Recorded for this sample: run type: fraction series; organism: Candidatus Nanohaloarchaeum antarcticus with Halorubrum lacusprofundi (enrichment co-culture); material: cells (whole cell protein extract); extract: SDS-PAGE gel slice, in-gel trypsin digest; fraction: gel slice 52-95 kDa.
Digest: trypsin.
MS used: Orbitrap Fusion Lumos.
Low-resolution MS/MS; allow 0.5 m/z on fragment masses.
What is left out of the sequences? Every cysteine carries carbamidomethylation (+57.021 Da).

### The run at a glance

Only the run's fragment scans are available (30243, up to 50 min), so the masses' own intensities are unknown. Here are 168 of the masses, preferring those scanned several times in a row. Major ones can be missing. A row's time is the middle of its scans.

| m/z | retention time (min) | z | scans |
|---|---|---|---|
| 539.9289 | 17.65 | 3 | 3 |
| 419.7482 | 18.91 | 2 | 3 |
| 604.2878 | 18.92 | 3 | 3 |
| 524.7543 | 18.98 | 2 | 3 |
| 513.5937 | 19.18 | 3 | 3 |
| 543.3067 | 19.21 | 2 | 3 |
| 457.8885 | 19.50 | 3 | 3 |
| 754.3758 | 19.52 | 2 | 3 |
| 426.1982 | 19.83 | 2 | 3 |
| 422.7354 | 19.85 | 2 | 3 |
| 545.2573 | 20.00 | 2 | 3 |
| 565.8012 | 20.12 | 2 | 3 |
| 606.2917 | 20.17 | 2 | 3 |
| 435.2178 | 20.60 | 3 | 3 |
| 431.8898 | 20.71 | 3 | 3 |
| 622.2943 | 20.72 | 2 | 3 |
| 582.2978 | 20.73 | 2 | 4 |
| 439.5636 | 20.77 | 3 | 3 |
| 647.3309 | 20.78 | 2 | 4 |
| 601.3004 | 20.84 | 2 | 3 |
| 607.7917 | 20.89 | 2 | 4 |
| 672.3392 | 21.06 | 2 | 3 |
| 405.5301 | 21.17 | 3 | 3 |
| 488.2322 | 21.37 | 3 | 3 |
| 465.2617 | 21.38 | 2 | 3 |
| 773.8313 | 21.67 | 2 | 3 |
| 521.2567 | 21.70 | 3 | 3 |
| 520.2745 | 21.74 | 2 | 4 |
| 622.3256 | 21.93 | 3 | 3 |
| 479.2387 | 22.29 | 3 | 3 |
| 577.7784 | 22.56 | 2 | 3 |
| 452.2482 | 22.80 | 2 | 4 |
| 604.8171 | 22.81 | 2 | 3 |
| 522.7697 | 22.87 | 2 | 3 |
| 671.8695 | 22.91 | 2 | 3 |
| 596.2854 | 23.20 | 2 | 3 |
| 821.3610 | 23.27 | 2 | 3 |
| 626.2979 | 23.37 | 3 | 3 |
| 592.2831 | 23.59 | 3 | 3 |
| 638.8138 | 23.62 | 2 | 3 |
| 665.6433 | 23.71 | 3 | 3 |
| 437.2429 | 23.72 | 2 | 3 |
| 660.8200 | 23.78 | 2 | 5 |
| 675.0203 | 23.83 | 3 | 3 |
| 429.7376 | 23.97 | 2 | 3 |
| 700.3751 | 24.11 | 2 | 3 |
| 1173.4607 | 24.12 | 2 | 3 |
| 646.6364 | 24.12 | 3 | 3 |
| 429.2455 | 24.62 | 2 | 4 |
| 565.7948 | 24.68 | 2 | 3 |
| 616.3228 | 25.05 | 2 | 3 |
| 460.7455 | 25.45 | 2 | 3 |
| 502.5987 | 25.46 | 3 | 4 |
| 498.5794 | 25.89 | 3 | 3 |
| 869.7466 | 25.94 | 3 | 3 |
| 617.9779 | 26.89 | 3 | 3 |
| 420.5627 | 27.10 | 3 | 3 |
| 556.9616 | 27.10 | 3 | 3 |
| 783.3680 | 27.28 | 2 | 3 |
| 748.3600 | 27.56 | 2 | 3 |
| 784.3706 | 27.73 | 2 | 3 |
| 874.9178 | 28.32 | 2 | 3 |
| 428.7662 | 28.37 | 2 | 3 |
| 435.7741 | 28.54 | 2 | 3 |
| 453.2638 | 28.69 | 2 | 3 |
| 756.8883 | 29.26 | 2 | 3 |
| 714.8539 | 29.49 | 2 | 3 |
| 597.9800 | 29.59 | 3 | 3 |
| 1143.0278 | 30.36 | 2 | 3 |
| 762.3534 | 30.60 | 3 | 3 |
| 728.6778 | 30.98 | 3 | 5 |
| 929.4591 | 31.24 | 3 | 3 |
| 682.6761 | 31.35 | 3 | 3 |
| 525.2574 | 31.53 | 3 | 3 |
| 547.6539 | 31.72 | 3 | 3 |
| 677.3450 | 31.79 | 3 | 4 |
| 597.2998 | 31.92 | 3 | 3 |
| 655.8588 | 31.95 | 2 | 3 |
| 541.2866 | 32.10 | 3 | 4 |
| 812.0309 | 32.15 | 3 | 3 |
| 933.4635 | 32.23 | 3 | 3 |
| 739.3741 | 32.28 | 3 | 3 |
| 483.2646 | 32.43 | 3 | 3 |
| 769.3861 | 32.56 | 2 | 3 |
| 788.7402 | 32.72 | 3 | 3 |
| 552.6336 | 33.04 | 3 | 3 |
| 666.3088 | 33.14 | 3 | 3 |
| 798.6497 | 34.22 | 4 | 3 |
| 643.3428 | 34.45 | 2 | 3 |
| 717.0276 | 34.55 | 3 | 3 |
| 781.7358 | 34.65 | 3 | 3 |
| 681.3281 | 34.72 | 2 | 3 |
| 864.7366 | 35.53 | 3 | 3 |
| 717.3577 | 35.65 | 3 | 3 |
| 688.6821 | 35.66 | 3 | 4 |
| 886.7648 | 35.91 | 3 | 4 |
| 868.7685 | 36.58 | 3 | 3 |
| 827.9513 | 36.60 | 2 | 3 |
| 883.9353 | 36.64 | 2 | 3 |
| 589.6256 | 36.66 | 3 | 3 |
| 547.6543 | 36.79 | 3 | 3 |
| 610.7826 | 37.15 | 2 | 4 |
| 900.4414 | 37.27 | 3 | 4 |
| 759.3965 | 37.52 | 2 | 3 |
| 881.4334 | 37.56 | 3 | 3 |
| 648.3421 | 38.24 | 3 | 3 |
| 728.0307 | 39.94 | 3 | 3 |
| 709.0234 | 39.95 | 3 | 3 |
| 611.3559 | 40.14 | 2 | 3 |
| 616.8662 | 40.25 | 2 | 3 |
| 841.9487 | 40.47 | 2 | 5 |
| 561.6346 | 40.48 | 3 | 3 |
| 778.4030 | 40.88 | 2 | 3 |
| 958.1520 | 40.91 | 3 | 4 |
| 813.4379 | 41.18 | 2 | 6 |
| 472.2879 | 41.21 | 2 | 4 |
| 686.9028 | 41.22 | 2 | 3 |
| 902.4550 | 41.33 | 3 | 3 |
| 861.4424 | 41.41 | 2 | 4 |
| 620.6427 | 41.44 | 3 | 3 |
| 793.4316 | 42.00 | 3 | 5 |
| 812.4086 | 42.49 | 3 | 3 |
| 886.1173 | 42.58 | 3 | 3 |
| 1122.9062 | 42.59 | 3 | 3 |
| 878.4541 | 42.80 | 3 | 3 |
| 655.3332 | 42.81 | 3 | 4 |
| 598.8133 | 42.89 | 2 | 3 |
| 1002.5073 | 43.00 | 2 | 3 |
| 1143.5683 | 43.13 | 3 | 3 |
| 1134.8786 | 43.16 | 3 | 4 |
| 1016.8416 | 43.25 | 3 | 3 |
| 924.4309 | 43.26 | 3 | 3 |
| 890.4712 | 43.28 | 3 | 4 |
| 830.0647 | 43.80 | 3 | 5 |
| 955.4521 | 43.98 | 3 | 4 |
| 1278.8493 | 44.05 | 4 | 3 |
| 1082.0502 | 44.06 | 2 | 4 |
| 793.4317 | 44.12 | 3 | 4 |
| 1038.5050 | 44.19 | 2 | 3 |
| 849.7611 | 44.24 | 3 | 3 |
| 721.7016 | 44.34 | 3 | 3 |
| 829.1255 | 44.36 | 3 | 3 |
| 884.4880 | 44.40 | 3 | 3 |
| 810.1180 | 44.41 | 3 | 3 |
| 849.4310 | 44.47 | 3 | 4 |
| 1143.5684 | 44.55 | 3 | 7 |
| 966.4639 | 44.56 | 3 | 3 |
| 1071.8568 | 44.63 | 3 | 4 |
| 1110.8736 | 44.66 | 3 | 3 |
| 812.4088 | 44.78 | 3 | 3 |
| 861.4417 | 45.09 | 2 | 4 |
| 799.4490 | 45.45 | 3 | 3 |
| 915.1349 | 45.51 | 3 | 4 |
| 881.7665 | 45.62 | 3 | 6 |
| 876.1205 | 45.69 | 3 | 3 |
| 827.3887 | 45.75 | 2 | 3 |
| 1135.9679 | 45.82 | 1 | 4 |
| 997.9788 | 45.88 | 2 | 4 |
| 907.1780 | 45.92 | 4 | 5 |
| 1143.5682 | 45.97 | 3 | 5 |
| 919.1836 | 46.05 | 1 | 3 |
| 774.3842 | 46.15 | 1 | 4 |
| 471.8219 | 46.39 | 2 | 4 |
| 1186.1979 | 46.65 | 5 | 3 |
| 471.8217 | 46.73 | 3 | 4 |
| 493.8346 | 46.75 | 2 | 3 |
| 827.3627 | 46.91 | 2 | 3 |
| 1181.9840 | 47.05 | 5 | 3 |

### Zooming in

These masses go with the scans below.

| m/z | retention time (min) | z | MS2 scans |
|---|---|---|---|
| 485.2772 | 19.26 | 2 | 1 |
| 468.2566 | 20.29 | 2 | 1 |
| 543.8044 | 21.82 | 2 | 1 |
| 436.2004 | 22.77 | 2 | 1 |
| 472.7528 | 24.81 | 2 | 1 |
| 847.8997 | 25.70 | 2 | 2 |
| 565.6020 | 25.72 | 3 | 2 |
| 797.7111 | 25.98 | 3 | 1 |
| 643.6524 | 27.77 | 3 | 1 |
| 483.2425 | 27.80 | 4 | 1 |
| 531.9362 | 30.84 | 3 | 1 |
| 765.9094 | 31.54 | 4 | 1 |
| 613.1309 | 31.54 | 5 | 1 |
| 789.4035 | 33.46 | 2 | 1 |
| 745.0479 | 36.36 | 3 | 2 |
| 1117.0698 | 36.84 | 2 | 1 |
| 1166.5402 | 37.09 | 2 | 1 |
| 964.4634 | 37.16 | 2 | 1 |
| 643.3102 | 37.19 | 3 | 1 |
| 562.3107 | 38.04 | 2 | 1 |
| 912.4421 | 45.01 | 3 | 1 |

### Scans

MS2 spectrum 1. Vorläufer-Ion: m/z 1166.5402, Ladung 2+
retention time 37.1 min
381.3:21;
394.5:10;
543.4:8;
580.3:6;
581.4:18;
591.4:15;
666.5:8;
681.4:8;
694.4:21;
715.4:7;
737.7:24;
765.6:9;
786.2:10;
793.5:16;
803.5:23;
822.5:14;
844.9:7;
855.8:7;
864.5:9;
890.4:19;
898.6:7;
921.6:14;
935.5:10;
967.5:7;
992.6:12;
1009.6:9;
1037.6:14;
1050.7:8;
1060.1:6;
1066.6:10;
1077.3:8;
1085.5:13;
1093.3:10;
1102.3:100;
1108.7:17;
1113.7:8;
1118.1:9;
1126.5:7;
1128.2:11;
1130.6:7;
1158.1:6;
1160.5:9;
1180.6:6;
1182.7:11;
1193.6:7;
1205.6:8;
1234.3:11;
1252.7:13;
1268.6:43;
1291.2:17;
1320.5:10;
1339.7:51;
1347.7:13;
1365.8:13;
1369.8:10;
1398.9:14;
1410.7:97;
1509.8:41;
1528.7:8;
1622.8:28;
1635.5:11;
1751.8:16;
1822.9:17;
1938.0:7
Fragment assignments:
* 580.3 = b7
* 591.4 = y5
* 681.4 = a8
* 803.5 = y7
* 822.5 = b9
* 890.4 = y8
* 921.6 = b10
* 992.6 = b11
* 1037.6 = y9
* 1093.3 = y21-H2O(2+)
* 1102.3 = y21(2+)
* 1108.7 = y10
* 1205.6 = b13-H2O
* 1268.6 = y11
* 1339.7 = y12
* 1410.7 = y13
* 1509.8 = y14
* 1528.7 = b16
* 1622.8 = y15
* 1751.8 = y16
* 1822.9 = y17
* 1938.0 = y18
Assignment: GAPPADAELVAACAFSPDMVEGR at M+1, probability 0.99

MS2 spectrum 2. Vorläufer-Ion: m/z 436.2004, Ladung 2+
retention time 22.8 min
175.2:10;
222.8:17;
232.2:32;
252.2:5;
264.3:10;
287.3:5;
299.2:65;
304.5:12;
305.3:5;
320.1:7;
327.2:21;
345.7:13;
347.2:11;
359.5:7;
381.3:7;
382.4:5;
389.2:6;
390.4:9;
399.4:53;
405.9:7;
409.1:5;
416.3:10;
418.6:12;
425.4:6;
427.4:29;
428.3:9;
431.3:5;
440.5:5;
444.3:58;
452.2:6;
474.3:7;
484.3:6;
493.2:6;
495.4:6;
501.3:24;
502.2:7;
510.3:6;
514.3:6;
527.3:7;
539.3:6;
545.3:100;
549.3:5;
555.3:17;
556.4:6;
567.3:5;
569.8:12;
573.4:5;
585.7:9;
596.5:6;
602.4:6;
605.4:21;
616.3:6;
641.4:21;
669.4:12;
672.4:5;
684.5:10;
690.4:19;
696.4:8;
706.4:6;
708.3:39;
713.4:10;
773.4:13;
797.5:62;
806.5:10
Fragment assignments:
* 175.2 = y1
* 222.8 = y4(2+)
* 232.2 = y2
* 299.2 = a2
* 327.2 = b2
* 347.2 = y3
* 427.4 = prec-H2O(2+)
* 428.3 = b3
* 444.3 = y4
* 527.3 = y5-H2O
* 545.3 = y5
* 690.4 = y6-H2O
* 708.3 = y6
Assignment: YYTPDGR, probability 0.99

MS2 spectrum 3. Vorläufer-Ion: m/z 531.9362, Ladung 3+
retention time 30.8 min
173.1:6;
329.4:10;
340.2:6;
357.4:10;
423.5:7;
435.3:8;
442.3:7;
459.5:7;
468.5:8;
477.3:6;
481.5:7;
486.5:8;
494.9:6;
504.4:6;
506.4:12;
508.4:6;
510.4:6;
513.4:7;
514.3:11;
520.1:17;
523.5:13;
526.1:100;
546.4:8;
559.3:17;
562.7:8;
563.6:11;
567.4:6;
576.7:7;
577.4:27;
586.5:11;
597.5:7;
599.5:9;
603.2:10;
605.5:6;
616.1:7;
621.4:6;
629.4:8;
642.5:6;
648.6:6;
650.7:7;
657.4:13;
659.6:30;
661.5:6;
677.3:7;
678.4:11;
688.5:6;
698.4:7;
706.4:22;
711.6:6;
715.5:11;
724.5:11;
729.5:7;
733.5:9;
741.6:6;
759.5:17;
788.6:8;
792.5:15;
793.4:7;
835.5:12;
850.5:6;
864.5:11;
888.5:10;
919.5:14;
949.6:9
Fragment assignments:
* 173.1 = b2
* 435.3 = y3
* 442.3 = a5
* 506.4 = y4
* 514.3 = y9(2+)
* 526.1 = prec-H2O(3+)
* 559.3 = y5-H2O
* 567.4 = b6
* 577.4 = y5
* 688.5 = y6-H2O
* 706.4 = y6
* 711.6 = y13(2+)
* 864.5 = y8
* 888.5 = b9
Assignment: TAPLSPYASEAALM(+15.99)R, probability 0.99

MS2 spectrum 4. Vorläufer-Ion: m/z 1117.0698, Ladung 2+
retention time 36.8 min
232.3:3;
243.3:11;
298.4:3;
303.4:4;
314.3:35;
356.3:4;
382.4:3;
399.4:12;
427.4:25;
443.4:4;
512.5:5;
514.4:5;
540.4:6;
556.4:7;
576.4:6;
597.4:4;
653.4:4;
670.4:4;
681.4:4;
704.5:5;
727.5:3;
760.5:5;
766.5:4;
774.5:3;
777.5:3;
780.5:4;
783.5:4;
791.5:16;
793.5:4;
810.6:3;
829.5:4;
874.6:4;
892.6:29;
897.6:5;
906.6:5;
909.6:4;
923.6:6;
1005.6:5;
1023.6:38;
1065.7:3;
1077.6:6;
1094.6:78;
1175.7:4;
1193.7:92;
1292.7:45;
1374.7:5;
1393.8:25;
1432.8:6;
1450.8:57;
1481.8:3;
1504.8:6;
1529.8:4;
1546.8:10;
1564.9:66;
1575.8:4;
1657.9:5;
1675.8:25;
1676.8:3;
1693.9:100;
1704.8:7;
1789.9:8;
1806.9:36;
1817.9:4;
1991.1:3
Fragment assignments:
* 232.3 = y2
* 243.3 = b2
* 303.4 = y3
* 314.3 = b3
* 399.4 = a4 or y4-NH3
* 427.4 = b4
* 512.5 = a5
* 540.4 = b5
* 576.4 = y5
* 597.4 = y11(2+)
* 704.5 = y6
* 766.5 = b7-NH3
* 783.5 = b7
* 791.5 = y7
* 874.6 = y8-H2O
* 892.6 = y8
* 923.6 = b9-H2O
* 1005.6 = y9-H2O
* 1023.6 = y9
* 1077.6 = y10-NH3
* 1094.6 = y10
* 1175.7 = y11-H2O
* 1193.7 = y11
* 1292.7 = y12
* 1393.8 = y13
* 1432.8 = y14-H2O
* 1450.8 = y14
* 1529.8 = b15
* 1546.8 = y15-H2O
* 1564.9 = y15
* 1657.9 = b16
* 1675.8 = y16-H2O
* 1693.9 = y16
* 1806.9 = y17
* 1817.9 = b17
* 1991.1 = y19
Assignment: IEALIENGTVVAMTSQCLAGR, probability 0.99

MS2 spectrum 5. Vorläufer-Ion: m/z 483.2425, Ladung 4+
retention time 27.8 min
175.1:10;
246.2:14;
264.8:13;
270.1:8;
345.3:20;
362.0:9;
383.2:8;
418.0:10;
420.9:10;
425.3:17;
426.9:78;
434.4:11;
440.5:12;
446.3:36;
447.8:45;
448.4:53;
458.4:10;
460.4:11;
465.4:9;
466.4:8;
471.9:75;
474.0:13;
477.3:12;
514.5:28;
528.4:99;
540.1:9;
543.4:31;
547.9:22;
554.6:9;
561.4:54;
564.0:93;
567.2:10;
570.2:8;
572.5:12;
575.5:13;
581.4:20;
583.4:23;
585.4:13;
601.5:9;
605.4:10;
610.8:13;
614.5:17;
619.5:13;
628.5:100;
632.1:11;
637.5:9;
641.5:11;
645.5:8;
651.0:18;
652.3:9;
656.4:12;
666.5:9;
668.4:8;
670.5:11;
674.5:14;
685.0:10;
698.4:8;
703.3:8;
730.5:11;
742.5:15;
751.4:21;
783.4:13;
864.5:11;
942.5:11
Fragment assignments:
* 175.1 = y1
* 246.2 = y2
* 345.3 = y3
* 446.3 = y4
* 471.9 = b7(2+)
* 528.4 = b8(2+)
* 561.4 = y5
* 564.0 = b9(2+)
* 619.5 = b10-H2O(2+)
* 628.5 = b10(2+)
* 656.4 = y6-H2O
* 674.5 = y6
* 685.0 = y12(2+) or b11(2+)
* 698.4 = b5
* 742.5 = b12(2+)
* 942.5 = b7
Assignment: FREQHEDLAEIDTVAR at M+1, probability 0.99

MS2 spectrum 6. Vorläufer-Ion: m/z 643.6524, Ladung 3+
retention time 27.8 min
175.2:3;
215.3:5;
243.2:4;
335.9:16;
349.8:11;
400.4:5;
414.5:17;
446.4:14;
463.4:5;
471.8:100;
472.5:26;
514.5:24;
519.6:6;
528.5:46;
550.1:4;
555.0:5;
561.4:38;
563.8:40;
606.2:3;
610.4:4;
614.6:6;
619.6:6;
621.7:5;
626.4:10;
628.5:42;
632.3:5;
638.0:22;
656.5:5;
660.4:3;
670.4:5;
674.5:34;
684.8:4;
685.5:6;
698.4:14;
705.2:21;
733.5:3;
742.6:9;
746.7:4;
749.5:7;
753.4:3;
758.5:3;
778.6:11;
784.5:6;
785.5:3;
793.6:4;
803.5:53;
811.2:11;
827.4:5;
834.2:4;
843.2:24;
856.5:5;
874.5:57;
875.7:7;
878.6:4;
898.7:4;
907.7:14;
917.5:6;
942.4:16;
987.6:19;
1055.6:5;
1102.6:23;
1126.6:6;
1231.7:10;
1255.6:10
Fragment assignments:
* 175.2 = y1
* 349.8 = b5(2+)
* 414.5 = b6(2+)
* 446.4 = y4
* 471.8 = b7(2+)
* 528.5 = b8(2+)
* 555.0 = b9-H2O(2+)
* 561.4 = y5 or b4
* 563.8 = b9(2+)
* 628.5 = b10(2+)
* 638.0 = prec-H2O(3+)
* 656.5 = y6-H2O
* 670.4 = a5
* 674.5 = y6
* 698.4 = b5
* 733.5 = b12-H2O(2+)
* 742.6 = b12(2+)
* 803.5 = y7
* 827.4 = b6
* 856.5 = y8-H2O
* 874.5 = y8
* 875.7 = y8 iso1
* 942.4 = b7
* 987.6 = y9
* 1055.6 = b8
* 1102.6 = y10
* 1126.6 = b9
* 1231.7 = y11
* 1255.6 = b10
Assignment: FREQHEDLAEIDTVAR, probability 0.99

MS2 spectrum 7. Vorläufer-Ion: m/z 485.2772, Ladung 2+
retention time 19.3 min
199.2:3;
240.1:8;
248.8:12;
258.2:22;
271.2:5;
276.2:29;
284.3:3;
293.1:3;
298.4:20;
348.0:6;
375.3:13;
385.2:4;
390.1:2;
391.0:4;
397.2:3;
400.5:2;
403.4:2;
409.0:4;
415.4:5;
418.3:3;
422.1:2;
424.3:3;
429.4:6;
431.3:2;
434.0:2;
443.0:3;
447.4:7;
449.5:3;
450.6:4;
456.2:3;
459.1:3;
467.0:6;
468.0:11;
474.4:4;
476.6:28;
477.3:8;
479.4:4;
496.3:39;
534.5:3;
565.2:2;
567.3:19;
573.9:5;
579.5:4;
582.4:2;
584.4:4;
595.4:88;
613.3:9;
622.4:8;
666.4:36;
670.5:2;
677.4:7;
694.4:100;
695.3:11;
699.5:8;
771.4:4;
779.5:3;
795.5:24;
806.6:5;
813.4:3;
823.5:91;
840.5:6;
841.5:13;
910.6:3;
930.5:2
Fragment assignments:
* 248.8 = b4(2+)
* 258.2 = y2-H2O
* 271.2 = b2
* 276.2 = y2
* 298.4 = b5(2+)
* 375.3 = y3
* 474.4 = y4
* 476.6 = prec-H2O(2+)
* 496.3 = b4
* 567.3 = a5
* 584.4 = y5-H2O
* 595.4 = b5
* 666.4 = a6
* 677.4 = b6-NH3
* 694.4 = b6
* 695.3 = b6 iso1
* 699.5 = y6
* 795.5 = y7-H2O or a7
* 813.4 = y7
* 823.5 = b7
Assignment: RNPQVVEK, probability 0.99

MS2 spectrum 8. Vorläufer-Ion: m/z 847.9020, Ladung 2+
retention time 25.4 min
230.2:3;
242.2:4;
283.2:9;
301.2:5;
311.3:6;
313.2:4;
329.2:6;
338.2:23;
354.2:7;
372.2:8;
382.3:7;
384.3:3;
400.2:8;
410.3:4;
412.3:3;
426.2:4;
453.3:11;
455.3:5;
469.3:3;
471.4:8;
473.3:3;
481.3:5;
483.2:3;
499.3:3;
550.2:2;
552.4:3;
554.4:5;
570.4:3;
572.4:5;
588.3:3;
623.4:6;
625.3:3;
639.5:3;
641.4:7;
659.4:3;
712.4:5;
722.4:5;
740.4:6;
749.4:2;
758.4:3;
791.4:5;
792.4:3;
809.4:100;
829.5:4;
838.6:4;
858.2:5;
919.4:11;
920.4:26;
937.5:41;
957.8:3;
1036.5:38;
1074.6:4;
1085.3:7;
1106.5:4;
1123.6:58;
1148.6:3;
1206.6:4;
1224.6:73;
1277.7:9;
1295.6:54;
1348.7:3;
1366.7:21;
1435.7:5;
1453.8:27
Fragment assignments:
* 242.2 = b3
* 301.2 = a4
* 311.3 = b4-H2O
* 329.2 = b4
* 338.2 = y2
* 372.2 = a5
* 382.3 = b5-H2O
* 400.2 = b5
* 453.3 = y3 or b6-H2O
* 469.3 = y8(2+)
* 471.4 = b6
* 550.2 = y4-H2O
* 554.4 = b7-H2O
* 572.4 = b7
* 625.3 = y5
* 641.4 = b8-H2O
* 659.4 = b8
* 712.4 = y6
* 740.4 = b9-H2O
* 758.4 = b9
* 791.4 = y7-H2O
* 809.4 = y7
* 919.4 = y8-H2O
* 920.4 = y8-NH3
* 937.5 = y8
* 1036.5 = y9
* 1106.5 = y10-NH3
* 1123.6 = y10
* 1206.6 = y11-H2O
* 1224.6 = y11
* 1277.7 = y12-H2O
* 1295.6 = y12
* 1348.7 = y13-H2O
* 1366.7 = y13
* 1435.7 = y14-H2O
* 1453.8 = y14
Assignment: AAVSAATSVQPSGDDYR, probability 0.99

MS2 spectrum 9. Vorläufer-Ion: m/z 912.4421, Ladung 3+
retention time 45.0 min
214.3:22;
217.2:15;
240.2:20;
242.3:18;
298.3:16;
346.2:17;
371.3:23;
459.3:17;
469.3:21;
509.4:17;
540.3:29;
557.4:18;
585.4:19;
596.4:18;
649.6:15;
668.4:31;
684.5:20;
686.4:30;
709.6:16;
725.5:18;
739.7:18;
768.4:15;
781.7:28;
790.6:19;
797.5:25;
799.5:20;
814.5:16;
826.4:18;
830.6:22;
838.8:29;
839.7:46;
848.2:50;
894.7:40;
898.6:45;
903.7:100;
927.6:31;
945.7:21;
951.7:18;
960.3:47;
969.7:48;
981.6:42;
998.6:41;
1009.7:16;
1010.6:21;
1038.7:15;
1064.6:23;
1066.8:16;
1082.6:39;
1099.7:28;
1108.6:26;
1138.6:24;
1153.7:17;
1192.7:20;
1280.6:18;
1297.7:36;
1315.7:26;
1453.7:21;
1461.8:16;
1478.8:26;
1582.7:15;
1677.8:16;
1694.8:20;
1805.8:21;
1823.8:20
Fragment assignments: -
Assignment: unknown

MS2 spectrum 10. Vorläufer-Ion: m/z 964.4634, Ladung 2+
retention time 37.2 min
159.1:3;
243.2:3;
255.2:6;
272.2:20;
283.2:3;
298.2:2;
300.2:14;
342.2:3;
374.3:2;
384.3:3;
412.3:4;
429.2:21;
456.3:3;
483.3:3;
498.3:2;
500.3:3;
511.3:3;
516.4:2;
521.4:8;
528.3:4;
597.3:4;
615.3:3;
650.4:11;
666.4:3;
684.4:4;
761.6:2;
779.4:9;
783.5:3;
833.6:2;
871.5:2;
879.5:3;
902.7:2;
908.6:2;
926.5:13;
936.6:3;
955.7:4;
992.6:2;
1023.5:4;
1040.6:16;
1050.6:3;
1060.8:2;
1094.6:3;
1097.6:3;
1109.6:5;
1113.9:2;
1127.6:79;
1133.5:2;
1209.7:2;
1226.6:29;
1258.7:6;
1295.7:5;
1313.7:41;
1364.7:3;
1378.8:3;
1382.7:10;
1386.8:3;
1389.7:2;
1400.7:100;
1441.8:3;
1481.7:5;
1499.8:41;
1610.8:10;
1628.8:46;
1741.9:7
Fragment assignments:
* 272.2 = a2
* 283.2 = b2-NH3
* 300.2 = b2
* 374.3 = y3
* 412.3 = b3-NH3
* 429.2 = b3
* 500.3 = a4
* 511.3 = b4-NH3
* 521.4 = y4
* 528.3 = b4
* 597.3 = b5-H2O
* 615.3 = b5
* 650.4 = y5
* 684.4 = b6-H2O
* 761.6 = y6-H2O
* 779.4 = y6
* 783.5 = b7-H2O
* 908.6 = y7-H2O
* 926.5 = y7
* 955.7 = prec-H2O(2+)
* 1023.5 = y8-NH3
* 1040.6 = y8
* 1109.6 = y9-H2O
* 1127.6 = y9
* 1209.7 = y10-NH3
* 1226.6 = y10
* 1295.7 = y11-H2O
* 1313.7 = y11
* 1382.7 = y12-H2O
* 1389.7 = b12-H2O
* 1400.7 = y12
* 1481.7 = y13-H2O
* 1499.8 = y13
* 1610.8 = y14-H2O
* 1628.8 = y14
* 1741.9 = y15
Assignment: WLEVSSVSNFEEFQAR, probability 0.99

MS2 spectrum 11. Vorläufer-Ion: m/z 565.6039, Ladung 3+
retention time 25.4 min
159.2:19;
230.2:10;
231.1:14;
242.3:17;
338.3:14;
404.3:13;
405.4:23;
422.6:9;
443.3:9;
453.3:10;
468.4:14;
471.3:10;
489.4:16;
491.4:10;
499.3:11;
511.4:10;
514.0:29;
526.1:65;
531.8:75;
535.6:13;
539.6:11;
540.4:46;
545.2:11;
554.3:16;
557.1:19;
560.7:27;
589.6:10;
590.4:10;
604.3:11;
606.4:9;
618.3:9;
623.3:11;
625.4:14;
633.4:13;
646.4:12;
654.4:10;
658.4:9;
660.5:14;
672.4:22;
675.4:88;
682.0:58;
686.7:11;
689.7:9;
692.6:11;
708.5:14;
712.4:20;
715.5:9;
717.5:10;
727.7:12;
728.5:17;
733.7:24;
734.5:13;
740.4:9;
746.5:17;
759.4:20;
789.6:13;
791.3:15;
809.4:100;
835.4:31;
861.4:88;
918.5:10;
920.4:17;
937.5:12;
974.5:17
The same neutral mass as scan 8, at another charge and at about the same time. Shared peaks include that scan's b3, b6, y2, y5, y6, y7 and y8.
Fragment assignments:
* 242.3 = b3
* 338.3 = y2
* 405.4 = y7(2+)
* 453.3 = y3
* 471.3 = b6
* 625.4 = y5
* 712.4 = y6
* 727.7 = y14(2+)
* 809.4 = y7
* 937.5 = y8
Assignment: AAVSAATSVQPSGDDYR, probability 0.99

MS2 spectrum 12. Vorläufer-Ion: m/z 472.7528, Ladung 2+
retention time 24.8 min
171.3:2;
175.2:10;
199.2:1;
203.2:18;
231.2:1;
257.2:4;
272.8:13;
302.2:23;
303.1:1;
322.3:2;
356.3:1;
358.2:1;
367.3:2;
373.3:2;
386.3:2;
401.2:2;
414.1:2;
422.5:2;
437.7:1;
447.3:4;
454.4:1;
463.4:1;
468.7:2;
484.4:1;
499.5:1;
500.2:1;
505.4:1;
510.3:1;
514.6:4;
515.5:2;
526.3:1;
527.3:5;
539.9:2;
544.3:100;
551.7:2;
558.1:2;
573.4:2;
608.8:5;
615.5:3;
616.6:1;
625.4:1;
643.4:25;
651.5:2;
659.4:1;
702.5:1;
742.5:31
Fragment assignments:
* 175.2 = y1 or a2
* 203.2 = b2
* 272.8 = y5(2+)
* 302.2 = b3
* 322.3 = y6(2+)
* 401.2 = b4
* 447.3 = y4
* 544.3 = y5
* 643.4 = y6
* 742.5 = y7
Assignment: AMVVPGSQR, probability 0.99

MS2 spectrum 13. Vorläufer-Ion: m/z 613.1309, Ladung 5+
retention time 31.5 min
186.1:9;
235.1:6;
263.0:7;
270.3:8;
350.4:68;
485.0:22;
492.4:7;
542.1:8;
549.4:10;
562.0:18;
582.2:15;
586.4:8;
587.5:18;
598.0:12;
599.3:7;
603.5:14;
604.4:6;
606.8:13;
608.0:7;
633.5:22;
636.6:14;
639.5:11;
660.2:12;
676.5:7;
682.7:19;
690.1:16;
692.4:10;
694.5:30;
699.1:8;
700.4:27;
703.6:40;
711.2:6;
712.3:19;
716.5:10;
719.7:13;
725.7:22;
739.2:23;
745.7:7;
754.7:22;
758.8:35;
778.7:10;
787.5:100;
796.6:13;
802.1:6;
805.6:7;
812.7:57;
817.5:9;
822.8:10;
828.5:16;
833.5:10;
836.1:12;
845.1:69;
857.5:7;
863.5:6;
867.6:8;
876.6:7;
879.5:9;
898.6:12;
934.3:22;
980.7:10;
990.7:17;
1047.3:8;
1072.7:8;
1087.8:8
Fragment assignments:
* 350.4 = y6(2+)
* 485.0 = y9(2+)
* 582.2 = y16(3+)
* 598.0 = y11(2+)
* 633.5 = y12(2+) or y18-H2O(3+)
* 639.5 = y18(3+)
* 690.1 = y13(2+)
* 754.7 = y14(2+)
* 758.8 = y21(3+)
* 863.5 = y16-H2O(2+)
* 898.6 = b16(2+)
* 934.3 = b17(2+)
* 990.7 = b18(2+)
* 1047.3 = b19(2+)
* 1087.8 = y20(2+)
Assignment: AKQPHLLVEEGDVHEIAIIPGDPGRVDR at M+1, probability 0.99

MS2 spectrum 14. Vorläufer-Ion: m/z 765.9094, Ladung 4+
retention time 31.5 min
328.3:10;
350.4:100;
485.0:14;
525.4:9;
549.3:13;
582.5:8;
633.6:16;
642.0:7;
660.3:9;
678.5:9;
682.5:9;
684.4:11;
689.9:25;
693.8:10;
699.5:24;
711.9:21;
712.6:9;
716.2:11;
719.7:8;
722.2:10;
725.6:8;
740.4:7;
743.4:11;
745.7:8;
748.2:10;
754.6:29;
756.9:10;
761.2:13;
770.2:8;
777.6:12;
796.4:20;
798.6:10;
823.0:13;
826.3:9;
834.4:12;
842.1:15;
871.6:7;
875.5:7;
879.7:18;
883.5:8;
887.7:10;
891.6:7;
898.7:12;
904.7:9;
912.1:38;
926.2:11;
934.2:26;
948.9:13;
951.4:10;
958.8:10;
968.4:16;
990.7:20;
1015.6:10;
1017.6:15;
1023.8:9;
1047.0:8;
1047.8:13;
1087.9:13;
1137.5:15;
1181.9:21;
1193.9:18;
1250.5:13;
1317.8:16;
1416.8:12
Fragment assignments:
* 328.3 = b3
* 350.4 = y6(2+)
* 485.0 = y9(2+)
* 549.3 = y15(3+)
* 633.6 = y12(2+) or y18-H2O(3+)
* 682.5 = y19(3+) or y6-NH3
* 699.5 = y6
* 725.6 = y20(3+)
* 745.7 = y14-H2O(2+)
* 754.6 = y14(2+)
* 777.6 = b14(2+)
* 796.4 = y7-H2O or y22(3+)
* 823.0 = y15(2+)
* 842.1 = b15(2+)
* 871.6 = y8
* 879.7 = y24(3+)
* 887.7 = b8
* 891.6 = b25(3+)
* 898.7 = b16(2+)
* 912.1 = y25(3+)
* 934.2 = b17(2+)
* 951.4 = y9-NH3
* 958.8 = y18(2+)
* 968.4 = y9
* 990.7 = b18(2+)
* 1047.0 = b19(2+)
* 1087.9 = y20(2+)
* 1137.5 = y21(2+)
* 1181.9 = b22(2+)
* 1193.9 = y22(2+)
* 1317.8 = b12
* 1416.8 = b13
Assignment: AKQPHLLVEEGDVHEIAIIPGDPGRVDR, probability 0.99

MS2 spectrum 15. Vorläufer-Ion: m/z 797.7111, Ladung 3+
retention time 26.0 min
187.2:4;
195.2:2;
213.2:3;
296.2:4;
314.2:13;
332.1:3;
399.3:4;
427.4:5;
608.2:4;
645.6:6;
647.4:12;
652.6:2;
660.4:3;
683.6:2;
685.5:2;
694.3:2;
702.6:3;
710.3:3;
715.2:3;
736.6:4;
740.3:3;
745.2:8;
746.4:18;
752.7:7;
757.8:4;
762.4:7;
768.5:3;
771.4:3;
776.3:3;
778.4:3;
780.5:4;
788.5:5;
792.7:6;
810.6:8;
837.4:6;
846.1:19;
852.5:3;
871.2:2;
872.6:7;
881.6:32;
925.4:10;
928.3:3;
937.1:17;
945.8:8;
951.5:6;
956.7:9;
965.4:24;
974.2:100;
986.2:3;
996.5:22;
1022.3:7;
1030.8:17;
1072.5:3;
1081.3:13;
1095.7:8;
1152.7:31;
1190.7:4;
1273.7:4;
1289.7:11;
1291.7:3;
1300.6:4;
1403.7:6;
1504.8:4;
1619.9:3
Fragment assignments:
* 213.2 = b2-H2O
* 314.2 = b3-H2O
* 332.1 = b3
* 427.4 = b4-H2O
* 645.6 = y12(2+)
* 647.4 = y6
* 702.6 = y13(2+)
* 762.4 = y7
* 810.6 = y15(2+)
* 846.1 = y16(2+)
* 881.6 = y17(2+)
* 925.4 = y8
* 945.8 = y18(2+)
* 974.2 = y19(2+)
* 996.5 = y9
* 1030.8 = y20(2+)
* 1081.3 = y21(2+)
* 1095.7 = y10
* 1152.7 = y11
* 1289.7 = y12
* 1403.7 = y13
* 1504.8 = y14
* 1619.9 = y15
Assignment: ETTIGQAADTNHGVAYDSNTAVR, probability 0.99

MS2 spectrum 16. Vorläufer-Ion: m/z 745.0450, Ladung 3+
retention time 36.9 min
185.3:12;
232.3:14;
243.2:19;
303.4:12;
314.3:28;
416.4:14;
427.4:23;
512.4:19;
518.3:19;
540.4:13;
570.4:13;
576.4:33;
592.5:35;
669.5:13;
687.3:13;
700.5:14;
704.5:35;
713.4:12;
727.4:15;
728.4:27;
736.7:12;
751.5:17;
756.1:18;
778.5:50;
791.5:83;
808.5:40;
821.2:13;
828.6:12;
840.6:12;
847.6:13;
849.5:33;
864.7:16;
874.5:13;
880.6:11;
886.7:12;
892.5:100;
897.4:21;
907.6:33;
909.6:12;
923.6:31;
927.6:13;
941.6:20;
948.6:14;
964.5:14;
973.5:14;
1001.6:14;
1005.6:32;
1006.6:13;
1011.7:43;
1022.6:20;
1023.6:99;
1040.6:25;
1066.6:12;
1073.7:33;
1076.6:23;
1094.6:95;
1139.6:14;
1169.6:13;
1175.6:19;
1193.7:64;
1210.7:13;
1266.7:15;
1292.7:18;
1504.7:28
The same neutral mass as scan 4, at another charge and at about the same time. Shared peaks include that scan's y5, y6, y7, y8, y9, y10, y11 and y12.
Fragment assignments:
* 232.3 = y2
* 243.2 = b2
* 303.4 = y3
* 314.3 = b3
* 416.4 = y4
* 427.4 = b4
* 540.4 = b5
* 570.4 = b11(2+)
* 576.4 = y5
* 669.5 = b6
* 704.5 = y6
* 791.5 = y7
* 840.6 = b8
* 847.6 = y16(2+)
* 874.5 = y8-H2O
* 892.5 = y8
* 909.6 = b17(2+)
* 923.6 = b9-H2O
* 941.6 = b9
* 1001.6 = b19(2+)
* 1005.6 = y9-H2O
* 1022.6 = b10-H2O
* 1023.6 = y9
* 1040.6 = b10
* 1076.6 = y10-H2O
* 1094.6 = y10
* 1139.6 = b11
* 1175.6 = y11-H2O
* 1193.7 = y11
* 1210.7 = b12
* 1292.7 = y12
Assignment: IEALIENGTVVAMTSQCLAGR, probability 0.99

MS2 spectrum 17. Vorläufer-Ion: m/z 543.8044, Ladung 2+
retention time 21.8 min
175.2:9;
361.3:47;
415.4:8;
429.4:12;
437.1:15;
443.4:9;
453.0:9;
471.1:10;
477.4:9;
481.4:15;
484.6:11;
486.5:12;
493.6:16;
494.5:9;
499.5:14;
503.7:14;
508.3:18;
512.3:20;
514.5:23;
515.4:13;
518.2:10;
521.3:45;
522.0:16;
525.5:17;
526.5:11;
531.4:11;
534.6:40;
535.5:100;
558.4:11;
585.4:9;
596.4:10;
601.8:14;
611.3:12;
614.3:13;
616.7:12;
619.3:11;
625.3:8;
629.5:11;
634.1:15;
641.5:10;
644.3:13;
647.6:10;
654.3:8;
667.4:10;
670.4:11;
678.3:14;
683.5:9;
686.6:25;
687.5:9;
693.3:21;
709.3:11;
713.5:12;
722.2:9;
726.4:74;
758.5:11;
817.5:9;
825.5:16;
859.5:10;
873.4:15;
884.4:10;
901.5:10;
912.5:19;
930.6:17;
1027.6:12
Fragment assignments:
* 175.2 = y1
* 361.3 = y3
* 512.3 = b4
* 534.6 = prec-H2O(2+)
* 558.4 = y5-NH3
* 611.3 = b5
* 726.4 = b6
* 817.5 = y7
* 825.5 = b7
* 912.5 = b8
* 930.6 = y8
Assignment: RIQNVDVSR, probability 0.95

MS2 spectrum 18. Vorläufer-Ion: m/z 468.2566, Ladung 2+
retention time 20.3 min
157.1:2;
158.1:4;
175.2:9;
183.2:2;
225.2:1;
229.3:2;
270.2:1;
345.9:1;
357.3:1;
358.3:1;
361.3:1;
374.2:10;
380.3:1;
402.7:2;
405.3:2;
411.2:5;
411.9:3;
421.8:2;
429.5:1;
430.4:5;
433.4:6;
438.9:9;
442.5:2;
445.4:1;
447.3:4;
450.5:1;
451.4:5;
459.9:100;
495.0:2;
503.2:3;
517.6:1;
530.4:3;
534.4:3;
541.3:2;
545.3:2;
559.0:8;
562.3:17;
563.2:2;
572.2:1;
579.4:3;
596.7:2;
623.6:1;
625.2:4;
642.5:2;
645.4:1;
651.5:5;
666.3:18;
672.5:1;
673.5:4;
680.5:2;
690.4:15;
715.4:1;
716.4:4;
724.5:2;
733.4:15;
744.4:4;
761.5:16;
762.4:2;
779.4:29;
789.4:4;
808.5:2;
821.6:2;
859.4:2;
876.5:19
Fragment assignments:
* 157.1 = y1-H2O
* 158.1 = y1-NH3
* 175.2 = y1
* 229.3 = y2-NH3
* 374.2 = y3
* 433.4 = b3
* 503.2 = y4
* 534.4 = a4
* 545.3 = b4-NH3
* 562.3 = b4
* 563.2 = b4 iso1
* 666.3 = y5
* 673.5 = b5-NH3
* 690.4 = b5
* 733.4 = a6
* 744.4 = b6-NH3
* 761.5 = b6
* 779.4 = y6
Assignment: RLYEQAR, probability 0.99

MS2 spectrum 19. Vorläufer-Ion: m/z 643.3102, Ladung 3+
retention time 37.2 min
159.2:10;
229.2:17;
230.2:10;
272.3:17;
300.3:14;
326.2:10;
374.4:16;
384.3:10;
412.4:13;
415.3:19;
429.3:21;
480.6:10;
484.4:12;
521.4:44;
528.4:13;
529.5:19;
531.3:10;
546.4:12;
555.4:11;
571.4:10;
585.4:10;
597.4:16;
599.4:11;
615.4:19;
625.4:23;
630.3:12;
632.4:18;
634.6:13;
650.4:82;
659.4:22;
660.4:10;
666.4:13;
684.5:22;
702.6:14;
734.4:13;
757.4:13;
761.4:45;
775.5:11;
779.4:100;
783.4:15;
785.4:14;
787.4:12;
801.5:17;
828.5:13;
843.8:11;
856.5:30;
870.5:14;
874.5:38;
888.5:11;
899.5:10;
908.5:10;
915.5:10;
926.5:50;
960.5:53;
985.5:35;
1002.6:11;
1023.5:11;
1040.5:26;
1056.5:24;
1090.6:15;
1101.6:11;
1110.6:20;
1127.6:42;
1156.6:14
The same neutral mass as scan 10, in a different charge state and at about the same time. Recurring here: scan 10's b5, y3, y4, y5, y6, y7, y8 and y9.
Fragment assignments:
* 159.2 = imm W
* 229.2 = y2-NH3
* 272.3 = a2
* 300.3 = b2
* 374.4 = y3
* 429.3 = b3
* 521.4 = y4
* 528.4 = b4
* 597.4 = b5-H2O
* 615.4 = b5
* 632.4 = y5-H2O
* 650.4 = y5
* 761.4 = y6-H2O
* 779.4 = y6
* 783.4 = b7-H2O
* 801.5 = b7
* 870.5 = b8-H2O
* 888.5 = b8
* 908.5 = y7-H2O
* 926.5 = y7
* 1002.6 = b9
* 1023.5 = y8-NH3
* 1040.5 = y8
* 1110.6 = y9-NH3
* 1127.6 = y9
Assignment: WLEVSSVSNFEEFQAR, probability 0.99

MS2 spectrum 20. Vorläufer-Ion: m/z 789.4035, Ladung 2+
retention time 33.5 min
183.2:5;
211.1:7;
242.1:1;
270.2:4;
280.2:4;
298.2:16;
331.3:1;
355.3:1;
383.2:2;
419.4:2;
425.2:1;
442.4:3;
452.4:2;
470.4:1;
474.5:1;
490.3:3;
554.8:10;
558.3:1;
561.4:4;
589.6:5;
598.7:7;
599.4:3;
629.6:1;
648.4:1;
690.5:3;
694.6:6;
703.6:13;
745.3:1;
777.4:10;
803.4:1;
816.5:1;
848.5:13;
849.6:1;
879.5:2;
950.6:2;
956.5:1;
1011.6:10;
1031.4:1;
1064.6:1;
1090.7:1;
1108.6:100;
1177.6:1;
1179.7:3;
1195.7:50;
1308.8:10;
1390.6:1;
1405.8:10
Relative to scan 3, the neutral mass is about 15.99 Da lighter. Moved by the same mass: that scan's y3 to 419.4, y4 to 490.3, y5 to 561.4, y6 to 690.5, y8 to 848.5.
Fragment assignments:
* 270.2 = b3
* 419.4 = y3
* 442.4 = a5
* 490.3 = y4
* 554.8 = y10(2+)
* 561.4 = y5
* 598.7 = y11(2+)
* 690.5 = y6
* 694.6 = y13-H2O(2+)
* 703.6 = y13(2+)
* 777.4 = y7
* 848.5 = y8
* 849.6 = y8 iso1
* 1011.6 = y9
* 1108.6 = y10
* 1177.6 = y11-H2O
* 1195.7 = y11
* 1308.8 = y12
* 1405.8 = y13
Assignment: TAPLSPYASEAALMR, probability 0.99

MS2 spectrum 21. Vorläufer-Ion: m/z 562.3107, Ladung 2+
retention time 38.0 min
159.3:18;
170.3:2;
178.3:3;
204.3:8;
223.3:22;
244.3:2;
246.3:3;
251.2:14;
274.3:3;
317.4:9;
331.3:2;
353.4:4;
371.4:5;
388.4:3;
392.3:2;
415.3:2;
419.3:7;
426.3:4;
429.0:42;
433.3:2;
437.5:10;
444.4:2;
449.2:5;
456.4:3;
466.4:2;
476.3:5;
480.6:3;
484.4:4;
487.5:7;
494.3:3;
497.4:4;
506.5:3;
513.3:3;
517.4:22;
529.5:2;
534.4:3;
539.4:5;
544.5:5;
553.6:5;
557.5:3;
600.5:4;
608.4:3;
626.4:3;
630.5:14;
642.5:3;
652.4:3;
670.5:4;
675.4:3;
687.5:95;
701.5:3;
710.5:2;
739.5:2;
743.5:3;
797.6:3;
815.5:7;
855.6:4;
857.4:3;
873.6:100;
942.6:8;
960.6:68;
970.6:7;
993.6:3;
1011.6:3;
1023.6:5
Fragment assignments:
* 159.3 = imm W
* 204.3 = y2
* 223.3 = a2
* 251.2 = b2
* 317.4 = y3
* 419.3 = b3-H2O
* 437.5 = y8(2+)
* 466.4 = a4
* 476.3 = b4-H2O
* 494.3 = b4
* 517.4 = y5
* 630.5 = y6
* 670.5 = y7-NH3
* 687.5 = y7
* 855.6 = y8-H2O
* 873.6 = y8
* 942.6 = y9-H2O
* 960.6 = y9
Assignment: YSWGLSLLGK, probability 0.99

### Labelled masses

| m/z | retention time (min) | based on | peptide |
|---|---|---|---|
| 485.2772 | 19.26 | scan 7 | RNPQVVEK |
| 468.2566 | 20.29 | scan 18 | RLYEQAR |
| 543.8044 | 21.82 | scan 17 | RIQNVDVSR |
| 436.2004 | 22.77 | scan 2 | YYTPDGR |
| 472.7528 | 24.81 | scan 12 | AMVVPGSQR |
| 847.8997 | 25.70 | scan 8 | AAVSAATSVQPSGDDYR |
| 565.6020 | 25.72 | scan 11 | AAVSAATSVQPSGDDYR |
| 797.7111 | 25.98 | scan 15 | ETTIGQAADTNHGVAYDSNTAVR |
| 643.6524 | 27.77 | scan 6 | FREQHEDLAEIDTVAR |
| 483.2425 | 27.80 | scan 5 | FREQHEDLAEIDTVAR at M+1 |
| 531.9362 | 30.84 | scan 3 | TAPLSPYASEAALM(+15.99)R |
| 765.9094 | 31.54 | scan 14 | AKQPHLLVEEGDVHEIAIIPGDPGRVDR |
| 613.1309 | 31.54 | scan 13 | AKQPHLLVEEGDVHEIAIIPGDPGRVDR at M+1 |
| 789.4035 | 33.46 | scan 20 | TAPLSPYASEAALMR |
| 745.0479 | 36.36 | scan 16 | IEALIENGTVVAMTSQCLAGR |
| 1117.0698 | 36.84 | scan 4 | IEALIENGTVVAMTSQCLAGR |
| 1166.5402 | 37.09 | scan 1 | GAPPADAELVAACAFSPDMVEGR at M+1 |
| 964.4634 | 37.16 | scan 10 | WLEVSSVSNFEEFQAR |
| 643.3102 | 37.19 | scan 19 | WLEVSSVSNFEEFQAR |
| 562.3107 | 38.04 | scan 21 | YSWGLSLLGK |
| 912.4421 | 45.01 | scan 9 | not assigned |